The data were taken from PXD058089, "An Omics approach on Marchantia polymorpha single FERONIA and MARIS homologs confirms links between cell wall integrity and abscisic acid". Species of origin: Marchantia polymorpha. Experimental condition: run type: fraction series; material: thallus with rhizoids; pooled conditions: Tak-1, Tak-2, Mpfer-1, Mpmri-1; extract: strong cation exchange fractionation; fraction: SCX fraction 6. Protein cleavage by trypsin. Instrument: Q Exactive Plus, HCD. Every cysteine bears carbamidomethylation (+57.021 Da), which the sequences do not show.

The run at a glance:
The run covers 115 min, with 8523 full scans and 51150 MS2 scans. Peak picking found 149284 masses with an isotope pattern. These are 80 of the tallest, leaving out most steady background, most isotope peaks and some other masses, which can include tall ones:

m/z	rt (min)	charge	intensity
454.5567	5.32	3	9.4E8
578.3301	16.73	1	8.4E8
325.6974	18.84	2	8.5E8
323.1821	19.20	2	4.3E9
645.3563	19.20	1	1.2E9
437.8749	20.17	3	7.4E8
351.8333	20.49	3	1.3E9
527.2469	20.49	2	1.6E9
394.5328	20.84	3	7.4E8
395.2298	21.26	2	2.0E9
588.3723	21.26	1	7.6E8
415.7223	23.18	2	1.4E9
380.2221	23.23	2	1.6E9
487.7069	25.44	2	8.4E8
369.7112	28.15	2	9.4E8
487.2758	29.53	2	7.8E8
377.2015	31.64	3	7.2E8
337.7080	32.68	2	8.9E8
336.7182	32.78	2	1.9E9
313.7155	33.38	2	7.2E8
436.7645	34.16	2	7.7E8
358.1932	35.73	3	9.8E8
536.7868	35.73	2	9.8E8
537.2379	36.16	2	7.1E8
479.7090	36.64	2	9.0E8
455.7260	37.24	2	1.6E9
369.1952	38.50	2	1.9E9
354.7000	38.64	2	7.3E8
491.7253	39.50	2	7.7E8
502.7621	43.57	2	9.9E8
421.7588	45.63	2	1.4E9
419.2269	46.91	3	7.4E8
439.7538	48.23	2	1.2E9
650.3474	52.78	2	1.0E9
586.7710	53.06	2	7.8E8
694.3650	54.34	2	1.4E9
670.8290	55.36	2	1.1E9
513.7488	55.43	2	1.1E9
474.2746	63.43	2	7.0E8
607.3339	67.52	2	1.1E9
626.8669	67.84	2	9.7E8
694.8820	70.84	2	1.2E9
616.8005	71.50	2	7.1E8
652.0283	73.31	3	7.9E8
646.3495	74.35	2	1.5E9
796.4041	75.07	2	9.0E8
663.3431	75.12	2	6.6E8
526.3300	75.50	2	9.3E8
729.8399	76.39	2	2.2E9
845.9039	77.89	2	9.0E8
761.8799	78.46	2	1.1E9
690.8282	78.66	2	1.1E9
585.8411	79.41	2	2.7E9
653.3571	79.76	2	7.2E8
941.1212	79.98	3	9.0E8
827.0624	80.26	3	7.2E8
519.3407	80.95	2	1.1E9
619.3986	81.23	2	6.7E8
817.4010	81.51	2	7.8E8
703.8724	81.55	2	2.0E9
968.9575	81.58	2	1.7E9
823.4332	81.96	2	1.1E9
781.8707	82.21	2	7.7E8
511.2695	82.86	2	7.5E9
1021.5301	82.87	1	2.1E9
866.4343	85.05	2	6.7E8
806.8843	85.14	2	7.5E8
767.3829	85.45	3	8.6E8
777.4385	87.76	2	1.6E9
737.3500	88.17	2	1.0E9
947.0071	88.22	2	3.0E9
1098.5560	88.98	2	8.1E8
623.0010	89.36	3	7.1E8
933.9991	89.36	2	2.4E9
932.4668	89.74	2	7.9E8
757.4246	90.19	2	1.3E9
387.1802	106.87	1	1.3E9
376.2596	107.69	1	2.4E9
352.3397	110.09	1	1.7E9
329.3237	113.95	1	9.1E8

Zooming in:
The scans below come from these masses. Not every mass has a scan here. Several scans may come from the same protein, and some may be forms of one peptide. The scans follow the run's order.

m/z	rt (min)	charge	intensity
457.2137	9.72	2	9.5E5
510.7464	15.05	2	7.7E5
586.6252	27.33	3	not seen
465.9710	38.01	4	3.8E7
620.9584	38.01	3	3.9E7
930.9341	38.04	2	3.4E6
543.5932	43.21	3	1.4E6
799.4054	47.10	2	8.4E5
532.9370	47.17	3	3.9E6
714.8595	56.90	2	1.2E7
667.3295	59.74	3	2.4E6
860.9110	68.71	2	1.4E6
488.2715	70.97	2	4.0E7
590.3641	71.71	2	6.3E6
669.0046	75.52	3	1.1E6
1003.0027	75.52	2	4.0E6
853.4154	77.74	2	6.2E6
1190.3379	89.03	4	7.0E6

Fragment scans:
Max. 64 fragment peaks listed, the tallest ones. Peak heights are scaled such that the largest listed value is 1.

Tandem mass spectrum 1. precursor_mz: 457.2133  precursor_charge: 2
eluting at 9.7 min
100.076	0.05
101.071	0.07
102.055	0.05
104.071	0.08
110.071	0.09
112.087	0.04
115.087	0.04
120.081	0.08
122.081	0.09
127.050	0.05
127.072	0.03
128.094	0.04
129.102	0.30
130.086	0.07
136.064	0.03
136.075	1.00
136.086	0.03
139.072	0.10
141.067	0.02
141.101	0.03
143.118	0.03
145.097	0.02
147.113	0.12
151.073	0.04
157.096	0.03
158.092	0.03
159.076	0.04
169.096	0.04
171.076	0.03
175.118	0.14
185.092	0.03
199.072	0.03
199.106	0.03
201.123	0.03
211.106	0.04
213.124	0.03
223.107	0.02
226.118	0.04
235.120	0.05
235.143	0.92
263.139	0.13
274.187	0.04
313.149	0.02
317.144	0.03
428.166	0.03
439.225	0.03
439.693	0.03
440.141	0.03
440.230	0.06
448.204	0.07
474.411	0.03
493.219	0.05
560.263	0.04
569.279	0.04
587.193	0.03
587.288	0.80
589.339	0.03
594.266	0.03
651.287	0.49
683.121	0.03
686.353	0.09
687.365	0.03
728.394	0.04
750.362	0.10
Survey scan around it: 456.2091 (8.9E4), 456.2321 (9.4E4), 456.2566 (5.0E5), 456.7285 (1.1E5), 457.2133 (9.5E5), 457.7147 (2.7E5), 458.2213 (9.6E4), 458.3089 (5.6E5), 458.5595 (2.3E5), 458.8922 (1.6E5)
Explained peaks:
ion	m/z
y1 +R	175.118
y4 +NGM[Oxidation]	493.219
y5 +T	594.266
y6 +G	651.287
y7 +V	750.362
b2 +YV	263.139
y1-NH3	158.092
y6-CH4SO	587.288
y6-H2O(2+)	317.144
y7-CH4SO	686.353
a2	235.143
parent-H2O(2+)	448.204
int(VG-CO)	129.102
int(GT-H2O)	141.067
int(VG)	157.096
int(GT)	159.076
immonium R-NH3	112.087
immonium Y	136.075
Rank 1: YVGTNGM[Oxidation]R (likely, 80%)
Source protein: Amine oxidase domain-containing protein (AXG93_4034s1080, A0A176WQ61), if the peptide is right

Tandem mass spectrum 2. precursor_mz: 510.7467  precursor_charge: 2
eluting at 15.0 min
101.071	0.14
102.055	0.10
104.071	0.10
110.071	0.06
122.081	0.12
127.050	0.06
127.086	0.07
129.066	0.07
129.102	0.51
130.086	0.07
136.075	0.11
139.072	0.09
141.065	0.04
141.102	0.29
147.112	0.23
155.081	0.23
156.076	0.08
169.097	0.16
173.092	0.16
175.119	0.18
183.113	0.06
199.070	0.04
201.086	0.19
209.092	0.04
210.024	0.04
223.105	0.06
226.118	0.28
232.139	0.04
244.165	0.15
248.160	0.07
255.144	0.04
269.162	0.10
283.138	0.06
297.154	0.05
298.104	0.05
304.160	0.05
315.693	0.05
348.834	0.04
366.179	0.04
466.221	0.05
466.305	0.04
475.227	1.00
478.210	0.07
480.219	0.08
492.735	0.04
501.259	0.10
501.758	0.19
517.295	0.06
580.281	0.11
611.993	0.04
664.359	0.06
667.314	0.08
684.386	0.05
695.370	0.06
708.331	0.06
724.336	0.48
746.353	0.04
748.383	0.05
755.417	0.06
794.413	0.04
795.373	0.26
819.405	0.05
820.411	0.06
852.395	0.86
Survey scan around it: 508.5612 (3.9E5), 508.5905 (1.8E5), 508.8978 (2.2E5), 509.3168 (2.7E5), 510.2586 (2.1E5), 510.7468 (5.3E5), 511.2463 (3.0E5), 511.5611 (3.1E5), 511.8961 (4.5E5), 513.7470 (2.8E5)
Explained peaks:
ion	m/z
y1 +R	175.119
y4 +YQN	580.281
y5 +S	667.314
y6 +G	724.336
y7 +A	795.373
y8 +G	852.395
y9(2+) +P	475.227
b2 +AP	169.097
b3 +G	226.118
b4 +A	297.154
y9-H2O(2+)	466.221
a2	141.102
a4	269.162
int(PG-CO)	127.086
int(GA)	129.066
int(PG)	155.081
int(PGAG)	283.138
immonium Q	101.071
immonium Y	136.075
Rank 1: APGAGSYQNR (confident, 99%)
Source protein: Amine oxidase domain-containing protein (AXG93_4034s1080, A0A176WQ61)

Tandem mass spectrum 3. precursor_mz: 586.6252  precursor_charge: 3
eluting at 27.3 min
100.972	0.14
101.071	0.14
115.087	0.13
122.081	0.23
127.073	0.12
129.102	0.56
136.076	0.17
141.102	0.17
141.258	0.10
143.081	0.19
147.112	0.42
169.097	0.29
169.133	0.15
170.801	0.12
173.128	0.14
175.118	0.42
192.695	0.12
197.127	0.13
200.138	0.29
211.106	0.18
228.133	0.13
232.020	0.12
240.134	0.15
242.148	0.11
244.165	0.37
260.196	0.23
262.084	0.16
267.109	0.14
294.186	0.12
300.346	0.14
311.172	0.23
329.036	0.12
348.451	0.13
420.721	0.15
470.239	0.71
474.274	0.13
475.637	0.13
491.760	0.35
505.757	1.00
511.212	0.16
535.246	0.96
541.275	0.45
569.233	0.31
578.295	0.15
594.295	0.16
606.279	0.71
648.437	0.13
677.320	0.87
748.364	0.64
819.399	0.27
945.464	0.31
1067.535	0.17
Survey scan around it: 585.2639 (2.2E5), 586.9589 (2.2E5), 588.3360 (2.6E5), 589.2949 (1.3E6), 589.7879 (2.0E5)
Explained peaks:
ion	m/z
y1 +R	175.118
y5	535.246
y6 +A	606.279
y7 +A	677.320
y8 +A	748.364
y9 +A	819.399
b2 +M[Oxidation]N	262.084
b10(2+)	470.239
b11(2+) +A	505.757
b12(2+) +A	541.275
int(AA-CO)	115.087
int(PA-CO)	141.102
int(AA)	143.081
int(PA)	169.097
int(PV-CO)	169.133
int(PV)	197.127
int(PAA)	240.134
int(PAAA)	311.172
Rank 1: M[Oxidation]NGGKPVPAAAAAAGSSER (probable, 90%)
Source protein: Amine oxidase domain-containing protein (AXG93_4034s1080, A0A176WQ61)

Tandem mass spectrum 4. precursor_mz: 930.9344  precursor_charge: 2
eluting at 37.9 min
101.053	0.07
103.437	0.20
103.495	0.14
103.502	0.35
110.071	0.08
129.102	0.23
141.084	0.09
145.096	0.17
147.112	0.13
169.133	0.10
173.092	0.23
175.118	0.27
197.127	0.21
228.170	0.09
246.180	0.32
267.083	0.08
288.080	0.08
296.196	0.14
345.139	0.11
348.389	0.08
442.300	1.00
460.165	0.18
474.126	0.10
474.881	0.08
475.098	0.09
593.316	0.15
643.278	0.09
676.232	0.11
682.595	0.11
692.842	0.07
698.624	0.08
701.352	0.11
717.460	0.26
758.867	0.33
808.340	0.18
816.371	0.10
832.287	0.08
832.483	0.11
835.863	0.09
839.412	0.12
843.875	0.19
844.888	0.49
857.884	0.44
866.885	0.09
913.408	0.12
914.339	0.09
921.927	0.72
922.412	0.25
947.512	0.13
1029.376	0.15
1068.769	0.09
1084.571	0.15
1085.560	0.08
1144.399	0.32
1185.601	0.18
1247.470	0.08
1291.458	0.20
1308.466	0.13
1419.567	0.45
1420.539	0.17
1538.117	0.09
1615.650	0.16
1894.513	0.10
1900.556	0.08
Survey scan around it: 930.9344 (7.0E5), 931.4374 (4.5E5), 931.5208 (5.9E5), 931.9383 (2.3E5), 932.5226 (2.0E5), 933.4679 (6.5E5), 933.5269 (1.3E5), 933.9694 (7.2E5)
Explained peaks:
ion	m/z
y1 +K	147.112
y2 +V	246.180
y4 +PV	442.300
y6 +FK	717.460
y7 +D	832.483
y8 +D	947.512
y9 +H	1084.571
y10(2+) +T	593.316
y12(2+) +TD	701.352
y13(2+) +D	758.867
y14(2+) +D	816.371
y15(2+) +G	844.888
b2 +TA	173.092
b4 +GD	345.139
b5 +D	460.165
b7 +TD	676.232
b9 +TH	914.339
b10 +D	1029.376
b11 +D	1144.399
b12 +F	1291.458
b13 +K	1419.567
b15(2+) +PV	808.340
b16(2+) +V	857.884
y1-H2O	129.102
y2-H2O	228.170
y12-NH3(2+)	692.842
a2	145.096
parent-H2O(2+)	921.927
parent-NH3(2+)	922.412
int(PV-CO)	169.133
int(PV)	197.127
int(GDD)	288.080
int(PVV)	296.196
immonium H	110.071
Rank 1: TAGDDTDTHDDFKPVVK (confident, 99%)
Source protein: Glutaredoxin domain-containing protein (Mp_3g11750, A0AAF6AZT5)

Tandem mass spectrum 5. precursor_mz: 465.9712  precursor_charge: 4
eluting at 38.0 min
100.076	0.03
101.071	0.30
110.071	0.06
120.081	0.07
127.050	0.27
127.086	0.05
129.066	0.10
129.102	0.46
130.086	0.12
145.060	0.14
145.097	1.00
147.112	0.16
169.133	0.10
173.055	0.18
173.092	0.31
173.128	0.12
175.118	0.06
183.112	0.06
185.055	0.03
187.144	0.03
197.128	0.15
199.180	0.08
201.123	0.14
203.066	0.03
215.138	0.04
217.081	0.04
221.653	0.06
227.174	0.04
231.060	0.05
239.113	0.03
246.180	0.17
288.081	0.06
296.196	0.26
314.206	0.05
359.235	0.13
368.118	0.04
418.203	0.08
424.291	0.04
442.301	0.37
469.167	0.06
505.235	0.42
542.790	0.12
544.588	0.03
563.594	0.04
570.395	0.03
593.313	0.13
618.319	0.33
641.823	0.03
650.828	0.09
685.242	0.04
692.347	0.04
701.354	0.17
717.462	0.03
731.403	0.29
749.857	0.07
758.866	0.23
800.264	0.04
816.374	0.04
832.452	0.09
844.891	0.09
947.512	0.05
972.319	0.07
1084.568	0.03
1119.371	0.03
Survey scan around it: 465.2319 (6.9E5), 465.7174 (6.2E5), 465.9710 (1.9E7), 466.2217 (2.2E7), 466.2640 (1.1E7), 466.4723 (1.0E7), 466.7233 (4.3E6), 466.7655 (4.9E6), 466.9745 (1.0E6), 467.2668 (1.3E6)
The same neutral mass as scan 4, at another charge and at about the same time. The peaks in common include that scan's y6, y8, y9, y10(2+), y12(2+), y13(2+), y14(2+) and y15(2+).
Explained peaks:
ion	m/z
y1 +K	147.112
y2 +V	246.180
y3(2+) +V	173.128
y4 +P	442.301
y4(2+)	221.653
y5 +K	570.395
y6 +F	717.462
y6(2+)	359.235
y8 +DD	947.512
y9 +H	1084.568
y9(2+)	542.790
y10(2+) +T	593.313
y11(2+) +D	650.828
y12(2+) +T	701.354
y13(2+) +D	758.866
y14(2+) +D	816.374
y14(3+)	544.588
y15(2+) +G	844.891
y15(3+)	563.594
b2 +TA	173.092
y1-H2O	129.102
y1-NH3	130.086
y4-H2O	424.291
y11-H2O(2+)	641.823
y12-H2O(2+)	692.347
y13-H2O(2+)	749.857
a2	145.097
int(AG-CO)	101.071
int(AG)	129.066
int(GD-CO)	145.060
int(PV-CO)	169.133
int(GD)	173.055
int(PV)	197.128
int(DD-CO)	203.066
int(DT)	217.081
int(DD)	231.060
int(TH)	239.113
int(GDD)	288.081
int(PVV)	296.196
int(HDD)	368.118
int(DTHD)	469.167
immonium H	110.071
immonium F	120.081
Rank 1: TAGDDTDTHDDFKPVVK (confident, 99%)
Source protein: Glutaredoxin domain-containing protein (Mp_3g11750, A0AAF6AZT5)
Apparently also in the isolation window: VTIISGADR (2+, m/z 466.26): y1 175.118, b2 201.123, b3 314.206, y4 418.203, y5 505.235, y6 618.319, y7 731.403, y8 832.452

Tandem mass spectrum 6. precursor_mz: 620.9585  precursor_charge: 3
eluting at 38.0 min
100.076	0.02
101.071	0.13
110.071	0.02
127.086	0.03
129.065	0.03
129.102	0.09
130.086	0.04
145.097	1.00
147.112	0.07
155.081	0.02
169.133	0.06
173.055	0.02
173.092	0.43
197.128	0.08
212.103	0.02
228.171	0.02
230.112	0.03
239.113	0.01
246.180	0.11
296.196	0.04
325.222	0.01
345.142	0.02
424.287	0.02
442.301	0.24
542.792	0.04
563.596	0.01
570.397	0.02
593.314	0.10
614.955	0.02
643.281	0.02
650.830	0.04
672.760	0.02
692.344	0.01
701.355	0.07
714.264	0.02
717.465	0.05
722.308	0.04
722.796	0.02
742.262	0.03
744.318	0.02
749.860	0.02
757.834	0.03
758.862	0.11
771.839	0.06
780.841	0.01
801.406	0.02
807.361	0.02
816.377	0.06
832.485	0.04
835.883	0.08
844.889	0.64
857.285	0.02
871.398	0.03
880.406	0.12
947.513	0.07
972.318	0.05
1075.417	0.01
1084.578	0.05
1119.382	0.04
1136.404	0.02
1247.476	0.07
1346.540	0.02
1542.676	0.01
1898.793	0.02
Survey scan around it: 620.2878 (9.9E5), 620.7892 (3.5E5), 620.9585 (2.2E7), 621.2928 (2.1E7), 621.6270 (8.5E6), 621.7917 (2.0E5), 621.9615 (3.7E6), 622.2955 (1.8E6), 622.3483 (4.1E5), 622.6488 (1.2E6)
Same neutral mass as scan 4, in a different charge state and at about the same time. The peaks in common include scan 4's y7, y8, y9, y10(2+), y12(2+), y13(2+), y14(2+) and y15(2+).
Explained peaks:
ion	m/z
y1 +K	147.112
y2 +V	246.180
y4 +PV	442.301
y5 +K	570.397
y6 +F	717.465
y7 +D	832.485
y8 +D	947.513
y9 +H	1084.578
y9(2+)	542.792
y10(2+) +T	593.314
y11(2+) +D	650.830
y12(2+) +T	701.355
y13(2+) +D	758.862
y14(2+) +D	816.377
y15(2+) +G	844.889
y15(3+)	563.596
y16(2+) +A	880.406
b2 +TA	173.092
b3 +G	230.112
b4 +D	345.142
y1-H2O	129.102
y1-NH3	130.086
y2-H2O	228.171
y4-H2O	424.287
y12-H2O(2+)	692.344
y13-H2O(2+)	749.860
y15-H2O(2+)	835.883
y16-H2O(2+)	871.398
b2-H2O	155.081
b3-H2O	212.103
a2	145.097
parent-H2O(3+)	614.955
int(AG-CO)	101.071
int(AG)	129.065
int(PV-CO)	169.133
int(GD)	173.055
int(PV)	197.128
int(TH)	239.113
int(PVV)	296.196
int(KPV)	325.222
immonium H	110.071
Rank 1: TAGDDTDTHDDFKPVVK (confident, 99%)
Source protein: Glutaredoxin domain-containing protein (Mp_3g11750, A0AAF6AZT5)

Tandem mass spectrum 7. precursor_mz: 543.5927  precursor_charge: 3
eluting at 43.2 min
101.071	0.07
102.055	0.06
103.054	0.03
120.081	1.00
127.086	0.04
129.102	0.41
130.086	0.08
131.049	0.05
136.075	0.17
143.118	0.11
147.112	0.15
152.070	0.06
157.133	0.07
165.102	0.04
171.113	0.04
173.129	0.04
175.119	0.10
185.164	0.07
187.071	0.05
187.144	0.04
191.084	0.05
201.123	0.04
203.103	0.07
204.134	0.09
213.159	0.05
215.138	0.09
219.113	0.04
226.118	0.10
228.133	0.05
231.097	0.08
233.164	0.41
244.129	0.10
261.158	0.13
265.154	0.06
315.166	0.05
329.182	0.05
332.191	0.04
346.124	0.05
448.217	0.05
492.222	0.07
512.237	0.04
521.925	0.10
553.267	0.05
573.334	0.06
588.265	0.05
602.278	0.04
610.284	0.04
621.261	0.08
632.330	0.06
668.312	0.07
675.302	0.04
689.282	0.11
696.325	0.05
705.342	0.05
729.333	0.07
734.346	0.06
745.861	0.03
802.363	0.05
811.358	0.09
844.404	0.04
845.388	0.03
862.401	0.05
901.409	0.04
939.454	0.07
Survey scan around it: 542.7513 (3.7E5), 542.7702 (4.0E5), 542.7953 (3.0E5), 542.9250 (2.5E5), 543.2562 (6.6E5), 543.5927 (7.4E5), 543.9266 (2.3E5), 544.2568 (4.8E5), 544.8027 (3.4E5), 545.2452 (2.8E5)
Explained peaks:
ion	m/z
y1 +K	147.112
y2 +N	261.158
y6	696.325
y7 +D	811.358
y8 +K	939.454
y12(2+)	705.342
y1-H2O	129.102
y1-NH3	130.086
y2-NH3	244.129
b5-CH4SO	512.237
b12-H2O(2+)	675.302
a2	191.084
parent-CH4SO(3+)	521.925
immonium E	102.055
immonium Y	136.075
Rank 1: M[Oxidation]AEEVIKDYANSNK as its M+1 isotope (probable, 85%)
Source protein: UDP-glucose 4-epimerase (AXG93_4225s1290, A0A176WTH9)

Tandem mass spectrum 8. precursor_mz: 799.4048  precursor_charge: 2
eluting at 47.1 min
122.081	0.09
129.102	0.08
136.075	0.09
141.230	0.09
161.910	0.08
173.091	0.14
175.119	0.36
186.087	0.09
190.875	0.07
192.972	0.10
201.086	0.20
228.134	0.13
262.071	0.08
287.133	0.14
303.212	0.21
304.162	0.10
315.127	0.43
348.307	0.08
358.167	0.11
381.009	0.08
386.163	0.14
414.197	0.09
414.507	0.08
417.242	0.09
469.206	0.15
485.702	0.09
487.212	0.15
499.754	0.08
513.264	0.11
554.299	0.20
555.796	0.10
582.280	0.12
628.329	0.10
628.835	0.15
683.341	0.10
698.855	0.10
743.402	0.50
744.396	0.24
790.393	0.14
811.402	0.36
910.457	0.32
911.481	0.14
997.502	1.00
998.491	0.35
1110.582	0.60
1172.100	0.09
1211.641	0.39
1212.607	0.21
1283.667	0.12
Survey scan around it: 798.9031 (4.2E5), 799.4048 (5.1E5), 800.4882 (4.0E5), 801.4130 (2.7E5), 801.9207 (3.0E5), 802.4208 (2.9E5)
Explained peaks:
ion	m/z
y1 +R	175.119
y2 +E	304.162
y3 +I	417.242
y4 +H	554.299
y5 +E	683.341
y6 +Q	811.402
y7 +V	910.457
y8 +S	997.502
y9 +L	1110.582
y9(2+)	555.796
y10 +T	1211.641
y12(2+) +NA	698.855
b2 +AE	201.086
b3 +N	315.127
b4 +A	386.163
b5 +T	487.212
b5-H2O	469.206
b6-H2O	582.280
a2	173.091
a3	287.133
a4	358.167
parent-NH3(2+)	790.393
int(NA)	186.087
int(VQ)	228.134
Rank 1: AENATLSVQEHIER as its M+1 isotope (confident, 99%)
Source protein: Glutaredoxin domain-containing protein (Mp_3g11750, A0AAF6AZT5)

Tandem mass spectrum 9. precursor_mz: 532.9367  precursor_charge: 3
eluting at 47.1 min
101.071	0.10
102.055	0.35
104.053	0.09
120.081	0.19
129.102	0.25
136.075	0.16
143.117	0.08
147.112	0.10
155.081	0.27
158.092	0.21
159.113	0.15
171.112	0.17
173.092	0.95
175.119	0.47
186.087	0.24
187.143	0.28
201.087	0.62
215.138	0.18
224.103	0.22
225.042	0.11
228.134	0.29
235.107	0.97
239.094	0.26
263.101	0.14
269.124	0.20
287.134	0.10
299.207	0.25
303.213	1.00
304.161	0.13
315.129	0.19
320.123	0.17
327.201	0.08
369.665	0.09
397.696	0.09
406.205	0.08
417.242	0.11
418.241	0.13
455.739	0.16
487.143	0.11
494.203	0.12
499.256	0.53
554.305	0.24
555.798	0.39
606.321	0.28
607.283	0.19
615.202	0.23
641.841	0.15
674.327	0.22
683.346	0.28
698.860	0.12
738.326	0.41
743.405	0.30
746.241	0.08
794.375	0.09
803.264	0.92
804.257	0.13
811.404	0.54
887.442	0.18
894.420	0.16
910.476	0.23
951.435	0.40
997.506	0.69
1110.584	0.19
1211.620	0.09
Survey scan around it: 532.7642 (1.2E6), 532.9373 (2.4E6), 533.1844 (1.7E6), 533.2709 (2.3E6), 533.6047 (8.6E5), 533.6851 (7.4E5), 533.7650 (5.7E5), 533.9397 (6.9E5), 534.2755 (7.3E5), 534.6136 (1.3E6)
Explained peaks:
ion	m/z
y1 +R	175.119
y2 +E	304.161
y3 +I	417.242
y4 +H	554.305
y5 +E	683.346
y6 +Q	811.404
y6(2+)	406.205
y7 +V	910.476
y7(2+)	455.739
y8 +S	997.506
y8(2+)	499.256
y9 +L	1110.584
y9(2+)	555.798
y10(2+) +T	606.321
y11(2+) +A	641.841
y12(2+) +N	698.860
b2 +AE	201.087
b3 +N	315.129
y1-NH3	158.092
y6-NH3	794.375
y6-NH3(2+)	397.696
a2	173.092
a3	287.134
int(NA)	186.087
int(TL-CO)	187.143
int(TL)	215.138
immonium Q	101.071
immonium E	102.055
Rank 1: AENATLSVQEHIER (confident, 99%)
Source protein: Glutaredoxin domain-containing protein (Mp_3g11750, A0AAF6AZT5)
Apparently also in the isolation window: IGGVMIM[Oxidation]GDR (2+, m/z 532.77): b2 171.112, b3 228.134, b4 327.201, y4 494.203, y5 607.283, y6 738.326, y8 894.420, y9 951.435

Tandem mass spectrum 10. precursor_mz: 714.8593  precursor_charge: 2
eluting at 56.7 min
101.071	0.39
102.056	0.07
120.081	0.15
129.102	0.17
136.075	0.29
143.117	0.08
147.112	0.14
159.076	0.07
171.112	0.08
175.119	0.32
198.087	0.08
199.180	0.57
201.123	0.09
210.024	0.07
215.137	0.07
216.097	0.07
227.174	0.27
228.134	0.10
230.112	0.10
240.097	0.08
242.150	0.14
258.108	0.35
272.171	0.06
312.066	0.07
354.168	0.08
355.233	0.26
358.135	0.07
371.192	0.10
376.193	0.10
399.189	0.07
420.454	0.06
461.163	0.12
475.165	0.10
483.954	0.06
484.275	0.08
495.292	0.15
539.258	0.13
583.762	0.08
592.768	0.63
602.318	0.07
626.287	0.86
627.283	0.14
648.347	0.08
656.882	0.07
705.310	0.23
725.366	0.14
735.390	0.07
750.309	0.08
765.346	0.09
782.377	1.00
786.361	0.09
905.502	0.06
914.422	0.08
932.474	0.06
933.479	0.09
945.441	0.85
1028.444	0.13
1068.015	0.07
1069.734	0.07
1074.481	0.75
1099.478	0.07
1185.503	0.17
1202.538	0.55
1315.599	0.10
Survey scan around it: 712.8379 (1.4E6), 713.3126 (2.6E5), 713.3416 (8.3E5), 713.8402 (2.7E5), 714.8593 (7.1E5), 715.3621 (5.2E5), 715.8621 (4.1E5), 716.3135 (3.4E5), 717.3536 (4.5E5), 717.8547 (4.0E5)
Explained peaks:
ion	m/z
y1 +R	175.119
y3 +NS	376.193
y4 +Y	539.258
y5 +S	626.287
y7 +GV	782.377
y8 +Y	945.441
y9 +E	1074.481
y10 +Q	1202.538
b2 +IL	227.174
b3 +Q	355.233
b4 +E	484.275
y7-NH3	765.346
y10-NH3	1185.503
y10-H2O(2+)	592.768
a2	199.180
int(QE-CO)	230.112
int(QE-H2O)	240.097
int(LQ)	242.150
int(QE)	258.108
int(LQE)	371.192
immonium Q	101.071
immonium E	102.056
immonium Y	136.075
Rank 1: ILQEYGVSYNSR (confident, 99%)
Source protein: Glutaredoxin domain-containing protein (Mp_3g11750, A0AAF6AZT5)

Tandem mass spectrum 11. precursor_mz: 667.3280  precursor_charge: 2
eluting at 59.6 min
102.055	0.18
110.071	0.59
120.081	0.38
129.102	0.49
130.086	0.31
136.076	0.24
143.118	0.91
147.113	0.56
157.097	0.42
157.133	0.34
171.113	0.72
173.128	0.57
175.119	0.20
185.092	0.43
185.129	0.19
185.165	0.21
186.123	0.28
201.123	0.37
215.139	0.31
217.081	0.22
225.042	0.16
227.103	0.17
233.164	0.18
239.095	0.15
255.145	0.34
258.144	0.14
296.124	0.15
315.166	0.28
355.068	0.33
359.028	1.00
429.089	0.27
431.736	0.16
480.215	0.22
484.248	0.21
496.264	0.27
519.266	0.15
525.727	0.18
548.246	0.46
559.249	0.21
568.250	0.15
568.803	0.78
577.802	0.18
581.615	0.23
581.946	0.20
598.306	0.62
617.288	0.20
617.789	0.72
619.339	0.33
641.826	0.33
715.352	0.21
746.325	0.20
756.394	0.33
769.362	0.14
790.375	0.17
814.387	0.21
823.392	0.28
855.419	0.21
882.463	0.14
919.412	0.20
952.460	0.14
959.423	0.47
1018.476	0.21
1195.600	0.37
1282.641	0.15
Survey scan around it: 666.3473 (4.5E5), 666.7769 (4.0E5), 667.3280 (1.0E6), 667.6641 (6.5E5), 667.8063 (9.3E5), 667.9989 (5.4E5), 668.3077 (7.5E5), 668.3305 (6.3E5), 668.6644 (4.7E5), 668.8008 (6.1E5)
Explained peaks:
ion	m/z
y1 +R	175.119
y4 +PEM[Oxidation]	548.246
y6 +EI	790.375
y7 +E	919.412
y8 +V	1018.476
b2 +SI	201.123
b3 +N	315.166
b8	882.463
y4-CH4SO	484.248
y7-CH4SO	855.419
a2	173.128
immonium E	102.055
Rank 1: SINVEEIPEM[Oxidation]R as its M+1 isotope (probable, 90%)
Source protein: UDP-glucose 4-epimerase (AXG93_4225s1290, A0A176WTH9)

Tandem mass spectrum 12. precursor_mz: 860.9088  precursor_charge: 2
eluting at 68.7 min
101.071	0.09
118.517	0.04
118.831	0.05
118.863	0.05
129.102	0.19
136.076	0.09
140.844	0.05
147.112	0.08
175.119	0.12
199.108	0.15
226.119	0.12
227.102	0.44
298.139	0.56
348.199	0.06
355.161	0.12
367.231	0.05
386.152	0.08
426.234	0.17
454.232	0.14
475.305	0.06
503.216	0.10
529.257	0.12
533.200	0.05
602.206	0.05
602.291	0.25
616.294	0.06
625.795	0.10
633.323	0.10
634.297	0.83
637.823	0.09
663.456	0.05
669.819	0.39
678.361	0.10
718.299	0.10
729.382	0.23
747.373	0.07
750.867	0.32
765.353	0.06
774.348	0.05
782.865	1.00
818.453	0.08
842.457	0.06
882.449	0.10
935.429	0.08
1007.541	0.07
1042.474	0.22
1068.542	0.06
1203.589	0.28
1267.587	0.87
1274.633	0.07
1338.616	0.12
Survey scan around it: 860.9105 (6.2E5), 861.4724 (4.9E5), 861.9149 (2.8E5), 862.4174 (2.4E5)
Explained peaks:
ion	m/z
y1 +R	175.119
y6	678.361
y8 +GF	882.449
y9 +C	1042.474
y11 +PQ	1267.587
y11(2+)	634.297
y12 +A	1338.616
y12(2+)	669.819
y14(2+) +PE	782.865
b5	454.232
y8-CH4SO	818.453
y11-CH4SO	1203.589
y11-NH3(2+)	625.795
y12-CH4SO	1274.633
y14-CH4SO(2+)	750.867
y14-NH3(2+)	774.348
a2	129.102
a5	426.234
int(PE-CO)	199.108
int(PQ)	226.119
int(PE)	227.102
int(PEA)	298.139
int(PQC)	386.152
immonium Q	101.071
Rank 1: GVPEAPQCGFSAM[Oxidation]VVR (probable, 90%)
Source protein: Glutaredoxin domain-containing protein (Mp_3g11750, A0AAF6AZT5)

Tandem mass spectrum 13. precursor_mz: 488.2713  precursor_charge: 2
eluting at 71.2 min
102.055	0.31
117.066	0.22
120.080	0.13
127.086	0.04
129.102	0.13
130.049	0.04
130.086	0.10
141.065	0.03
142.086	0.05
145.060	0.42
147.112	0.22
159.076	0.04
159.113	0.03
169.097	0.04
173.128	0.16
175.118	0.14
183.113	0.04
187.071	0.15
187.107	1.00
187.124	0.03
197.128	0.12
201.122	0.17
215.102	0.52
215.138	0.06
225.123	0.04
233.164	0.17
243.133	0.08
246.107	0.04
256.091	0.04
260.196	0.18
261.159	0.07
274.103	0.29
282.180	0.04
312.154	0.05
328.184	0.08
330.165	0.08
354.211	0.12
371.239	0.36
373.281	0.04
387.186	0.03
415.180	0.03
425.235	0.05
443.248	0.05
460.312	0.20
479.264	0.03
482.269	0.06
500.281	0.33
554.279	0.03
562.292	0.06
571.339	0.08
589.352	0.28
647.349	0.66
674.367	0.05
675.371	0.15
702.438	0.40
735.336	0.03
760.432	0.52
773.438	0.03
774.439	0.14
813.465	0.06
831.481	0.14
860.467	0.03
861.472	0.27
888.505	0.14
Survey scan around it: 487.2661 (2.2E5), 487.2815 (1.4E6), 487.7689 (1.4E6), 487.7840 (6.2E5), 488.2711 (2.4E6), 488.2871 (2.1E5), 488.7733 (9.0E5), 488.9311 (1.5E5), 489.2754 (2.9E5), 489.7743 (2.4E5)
Explained peaks:
ion	m/z
y1 +K	147.112
y2 +L	260.196
y3 +L	373.281
y4 +S	460.312
y5 +E	589.352
y6 +L	702.438
y7 +E	831.481
y8 +G	888.505
b2 +SG	145.060
b3 +E	274.103
b4 +L	387.186
y1-H2O	129.102
y1-NH3	130.086
y5-H2O	571.339
y7-H2O	813.465
b3-H2O	256.091
a2	117.066
a3	246.107
parent-H2O(2+)	479.264
int(LES-H2O)	312.154
int(LES)	330.165
int(LESL)	443.248
immonium E	102.055
Rank 1: SGELESLLK (confident, 99%)
Source protein: Glutaredoxin domain-containing protein (Mp_3g11750, A0AAF6AZT5)

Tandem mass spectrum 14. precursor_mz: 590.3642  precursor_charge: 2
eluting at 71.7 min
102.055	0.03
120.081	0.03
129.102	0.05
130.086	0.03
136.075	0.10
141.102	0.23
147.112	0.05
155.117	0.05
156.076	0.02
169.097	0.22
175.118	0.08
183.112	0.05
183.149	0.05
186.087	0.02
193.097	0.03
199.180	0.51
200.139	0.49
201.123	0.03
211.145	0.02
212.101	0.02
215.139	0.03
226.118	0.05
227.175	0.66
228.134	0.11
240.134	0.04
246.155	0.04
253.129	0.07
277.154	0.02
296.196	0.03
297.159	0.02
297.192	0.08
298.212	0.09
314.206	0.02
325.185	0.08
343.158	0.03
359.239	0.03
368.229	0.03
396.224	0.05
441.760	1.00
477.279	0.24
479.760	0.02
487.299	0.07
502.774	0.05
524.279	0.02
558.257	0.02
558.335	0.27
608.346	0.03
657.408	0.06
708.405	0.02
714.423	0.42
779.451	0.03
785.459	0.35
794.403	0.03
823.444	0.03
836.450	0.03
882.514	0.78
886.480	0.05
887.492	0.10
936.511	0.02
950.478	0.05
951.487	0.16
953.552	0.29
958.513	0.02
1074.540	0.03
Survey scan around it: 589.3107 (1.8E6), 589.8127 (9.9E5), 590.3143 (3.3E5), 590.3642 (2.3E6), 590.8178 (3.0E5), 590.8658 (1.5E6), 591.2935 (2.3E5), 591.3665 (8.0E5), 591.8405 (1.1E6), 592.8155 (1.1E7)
Explained peaks:
ion	m/z
y1 +R	175.118
y2 +A	246.155
y3 +I	359.239
y4 +Q	487.299
y5 +A	558.335
y6 +V	657.408
y7 +G	714.423
y8 +A	785.459
y9 +P	882.514
y9(2+)	441.760
y10 +A	953.552
y10(2+)	477.279
b2 +LL	227.175
b3 +A	298.212
a2	199.180
int(AP-CO)	141.102
int(AP)	169.097
int(PAG)	226.118
int(AGV)	228.134
int(APA)	240.134
int(PAGV)	325.185
int(PAGVA)	396.224
int(PAGVAQ)	524.279
Rank 1: LLAPAGVAQIAR (confident, 99%)
Source protein: Amine oxidase domain-containing protein (AXG93_4034s1080, A0A176WQ61)

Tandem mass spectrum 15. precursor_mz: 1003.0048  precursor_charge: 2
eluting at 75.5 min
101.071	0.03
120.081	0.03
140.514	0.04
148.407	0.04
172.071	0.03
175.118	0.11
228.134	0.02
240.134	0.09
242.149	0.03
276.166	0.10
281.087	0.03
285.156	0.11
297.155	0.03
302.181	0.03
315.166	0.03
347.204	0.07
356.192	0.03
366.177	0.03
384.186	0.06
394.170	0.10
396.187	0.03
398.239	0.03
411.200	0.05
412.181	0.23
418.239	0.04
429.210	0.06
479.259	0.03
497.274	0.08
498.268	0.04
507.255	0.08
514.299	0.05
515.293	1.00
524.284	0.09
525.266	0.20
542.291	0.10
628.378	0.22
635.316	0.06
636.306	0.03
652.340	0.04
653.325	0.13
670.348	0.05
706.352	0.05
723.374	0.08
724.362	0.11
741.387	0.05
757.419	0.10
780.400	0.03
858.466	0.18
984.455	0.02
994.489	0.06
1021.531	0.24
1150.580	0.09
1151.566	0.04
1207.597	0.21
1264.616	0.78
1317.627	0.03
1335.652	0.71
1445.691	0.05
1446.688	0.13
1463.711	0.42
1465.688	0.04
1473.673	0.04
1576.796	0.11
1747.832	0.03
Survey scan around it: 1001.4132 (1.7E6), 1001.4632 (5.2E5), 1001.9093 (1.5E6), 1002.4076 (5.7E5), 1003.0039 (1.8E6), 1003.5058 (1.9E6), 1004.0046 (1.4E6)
Explained peaks:
ion	m/z
y1 +R	175.118
y2 +T	276.166
y3 +A	347.204
y4 +A	418.239
y5 +P	515.293
y6 +L	628.378
y7 +E	757.419
y8 +T	858.466
y9 +Y	1021.531
y10 +E	1150.580
y11 +G	1207.597
y12 +G	1264.616
y13 +A	1335.652
y14 +Q	1463.711
y15 +L	1576.796
b4	315.166
b5 +N	429.210
b6 +L	542.291
b7 +Q	670.348
b8 +A	741.387
y5-NH3	498.268
y13-H2O	1317.627
y14-H2O	1445.691
y14-NH3	1446.688
b3-H2O	240.134
b4-H2O	297.155
b5-H2O	411.200
b5-NH3	412.181
b6-H2O	524.284
b6-NH3	525.266
b7-H2O	652.340
b7-NH3	653.325
b8-H2O	723.374
b8-NH3	724.362
b9-H2O	780.400
b15-NH3	1473.673
a6	514.299
parent-NH3(2+)	994.489
int(GN)	172.071
int(NL)	228.134
int(LQ)	242.149
int(IGN)	285.156
int(NLQ)	356.192
int(IGNL)	398.239
immonium Q	101.071
Rank 1: GSIGNLQAGGEYTELPAATR (confident, 99%)
Source protein: Amine oxidase domain-containing protein (AXG93_4034s1080, A0A176WQ61)

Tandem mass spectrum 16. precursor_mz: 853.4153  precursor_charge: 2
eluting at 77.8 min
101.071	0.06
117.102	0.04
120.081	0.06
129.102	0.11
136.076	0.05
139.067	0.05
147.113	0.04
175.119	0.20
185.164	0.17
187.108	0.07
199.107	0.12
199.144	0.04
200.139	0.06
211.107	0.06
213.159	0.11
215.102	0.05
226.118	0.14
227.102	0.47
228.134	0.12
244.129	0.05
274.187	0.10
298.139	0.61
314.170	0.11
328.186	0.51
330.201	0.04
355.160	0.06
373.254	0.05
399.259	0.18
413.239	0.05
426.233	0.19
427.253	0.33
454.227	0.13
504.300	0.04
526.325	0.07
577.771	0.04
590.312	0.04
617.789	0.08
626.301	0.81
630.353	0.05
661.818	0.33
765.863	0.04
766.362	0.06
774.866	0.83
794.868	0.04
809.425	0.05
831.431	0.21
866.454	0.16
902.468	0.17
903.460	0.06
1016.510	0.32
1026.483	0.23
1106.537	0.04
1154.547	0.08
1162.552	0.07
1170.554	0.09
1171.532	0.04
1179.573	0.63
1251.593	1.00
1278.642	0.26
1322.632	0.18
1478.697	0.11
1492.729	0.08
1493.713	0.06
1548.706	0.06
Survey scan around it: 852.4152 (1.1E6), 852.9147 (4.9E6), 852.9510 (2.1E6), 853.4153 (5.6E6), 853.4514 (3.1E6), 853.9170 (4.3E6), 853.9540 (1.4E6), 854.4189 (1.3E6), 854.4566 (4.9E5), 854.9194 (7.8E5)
Explained peaks:
ion	m/z
y1 +R	175.119
y2 +V	274.187
y3 +V	373.254
y4 +M	504.300
y7 +FSA	809.425
y8 +G	866.454
y9 +C	1026.483
y10 +Q	1154.547
y10(2+)	577.771
y11 +P	1251.593
y11(2+)	626.301
y12 +A	1322.632
y12(2+)	661.818
y14(2+) +PE	774.866
b5	454.227
y11-NH3(2+)	617.789
y14-H2O(2+)	765.863
a2	129.102
a5	426.233
int(PE-CO)	199.107
int(VV)	199.144
int(PQ)	226.118
int(PE)	227.102
int(PEA)	298.139
immonium Q	101.071
immonium F	120.081
y14-H2O(2+) M+1	766.362
Rank 1: GVPEAPQCGFSAMVVR as its M+1 isotope (confident, 99%)
Source protein: Glutaredoxin domain-containing protein (Mp_3g11750, A0AAF6AZT5)

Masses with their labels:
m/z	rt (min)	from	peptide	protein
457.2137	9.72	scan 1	YVGTNGM[Oxidation]R (uncertain)	Amine oxidase domain-containing protein (A0A176WQ61), if the peptide is right
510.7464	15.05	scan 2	APGAGSYQNR	Amine oxidase domain-containing protein (A0A176WQ61)
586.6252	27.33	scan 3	M[Oxidation]NGGKPVPAAAAAAGSSER	Amine oxidase domain-containing protein (A0A176WQ61)
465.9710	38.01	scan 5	TAGDDTDTHDDFKPVVK	Glutaredoxin domain-containing protein (A0AAF6AZT5)
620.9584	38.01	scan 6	TAGDDTDTHDDFKPVVK	Glutaredoxin domain-containing protein (A0AAF6AZT5)
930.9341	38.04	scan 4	TAGDDTDTHDDFKPVVK	Glutaredoxin domain-containing protein (A0AAF6AZT5)
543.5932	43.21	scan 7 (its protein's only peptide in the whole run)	M[Oxidation]AEEVIKDYANSNK as its M+1 isotope	UDP-glucose 4-epimerase (A0A176WTH9) (rests on one peptide)
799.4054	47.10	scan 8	AENATLSVQEHIER as its M+1 isotope	Glutaredoxin domain-containing protein (A0AAF6AZT5)
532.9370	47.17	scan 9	AENATLSVQEHIER	Glutaredoxin domain-containing protein (A0AAF6AZT5)
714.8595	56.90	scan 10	ILQEYGVSYNSR	Glutaredoxin domain-containing protein (A0AAF6AZT5)
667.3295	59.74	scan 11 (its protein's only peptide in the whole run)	SINVEEIPEM[Oxidation]R as its M+1 isotope	UDP-glucose 4-epimerase (A0A176WTH9) (rests on one peptide)
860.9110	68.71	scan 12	GVPEAPQCGFSAM[Oxidation]VVR	Glutaredoxin domain-containing protein (A0AAF6AZT5)
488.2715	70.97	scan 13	SGELESLLK	Glutaredoxin domain-containing protein (A0AAF6AZT5)
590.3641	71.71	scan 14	LLAPAGVAQIAR	Amine oxidase domain-containing protein (A0A176WQ61)
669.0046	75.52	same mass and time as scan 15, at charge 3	GSIGNLQAGGEYTELPAATR	Amine oxidase domain-containing protein (A0A176WQ61)
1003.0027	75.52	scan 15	GSIGNLQAGGEYTELPAATR	Amine oxidase domain-containing protein (A0A176WQ61)
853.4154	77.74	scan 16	GVPEAPQCGFSAMVVR as its M+1 isotope	Glutaredoxin domain-containing protein (A0AAF6AZT5)
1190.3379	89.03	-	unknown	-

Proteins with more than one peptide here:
- Scans 2, 3, 14 and 15: 4 peptides of Amine oxidase domain-containing protein (AXG93_4034s1080, A0A176WQ61). These scans cover residues 205-214, 258-276, 454-473 and 539-550 of its 761 residues. Scan 1 may belong here too.
- Scans 4, 5, 6, 8, 9, 10, 12, 13 and 16: 5 peptides of Glutaredoxin domain-containing protein (Mp_3g11750, A0AAF6AZT5). These scans cover residues 39-69, 82-109 and 152-160 of its 170 residues.
- Scans 7 and 11: 2 peptides of UDP-glucose 4-epimerase (AXG93_4225s1290, A0A176WTH9). These scans cover residues 196-209 and 324-334 of its 383 residues.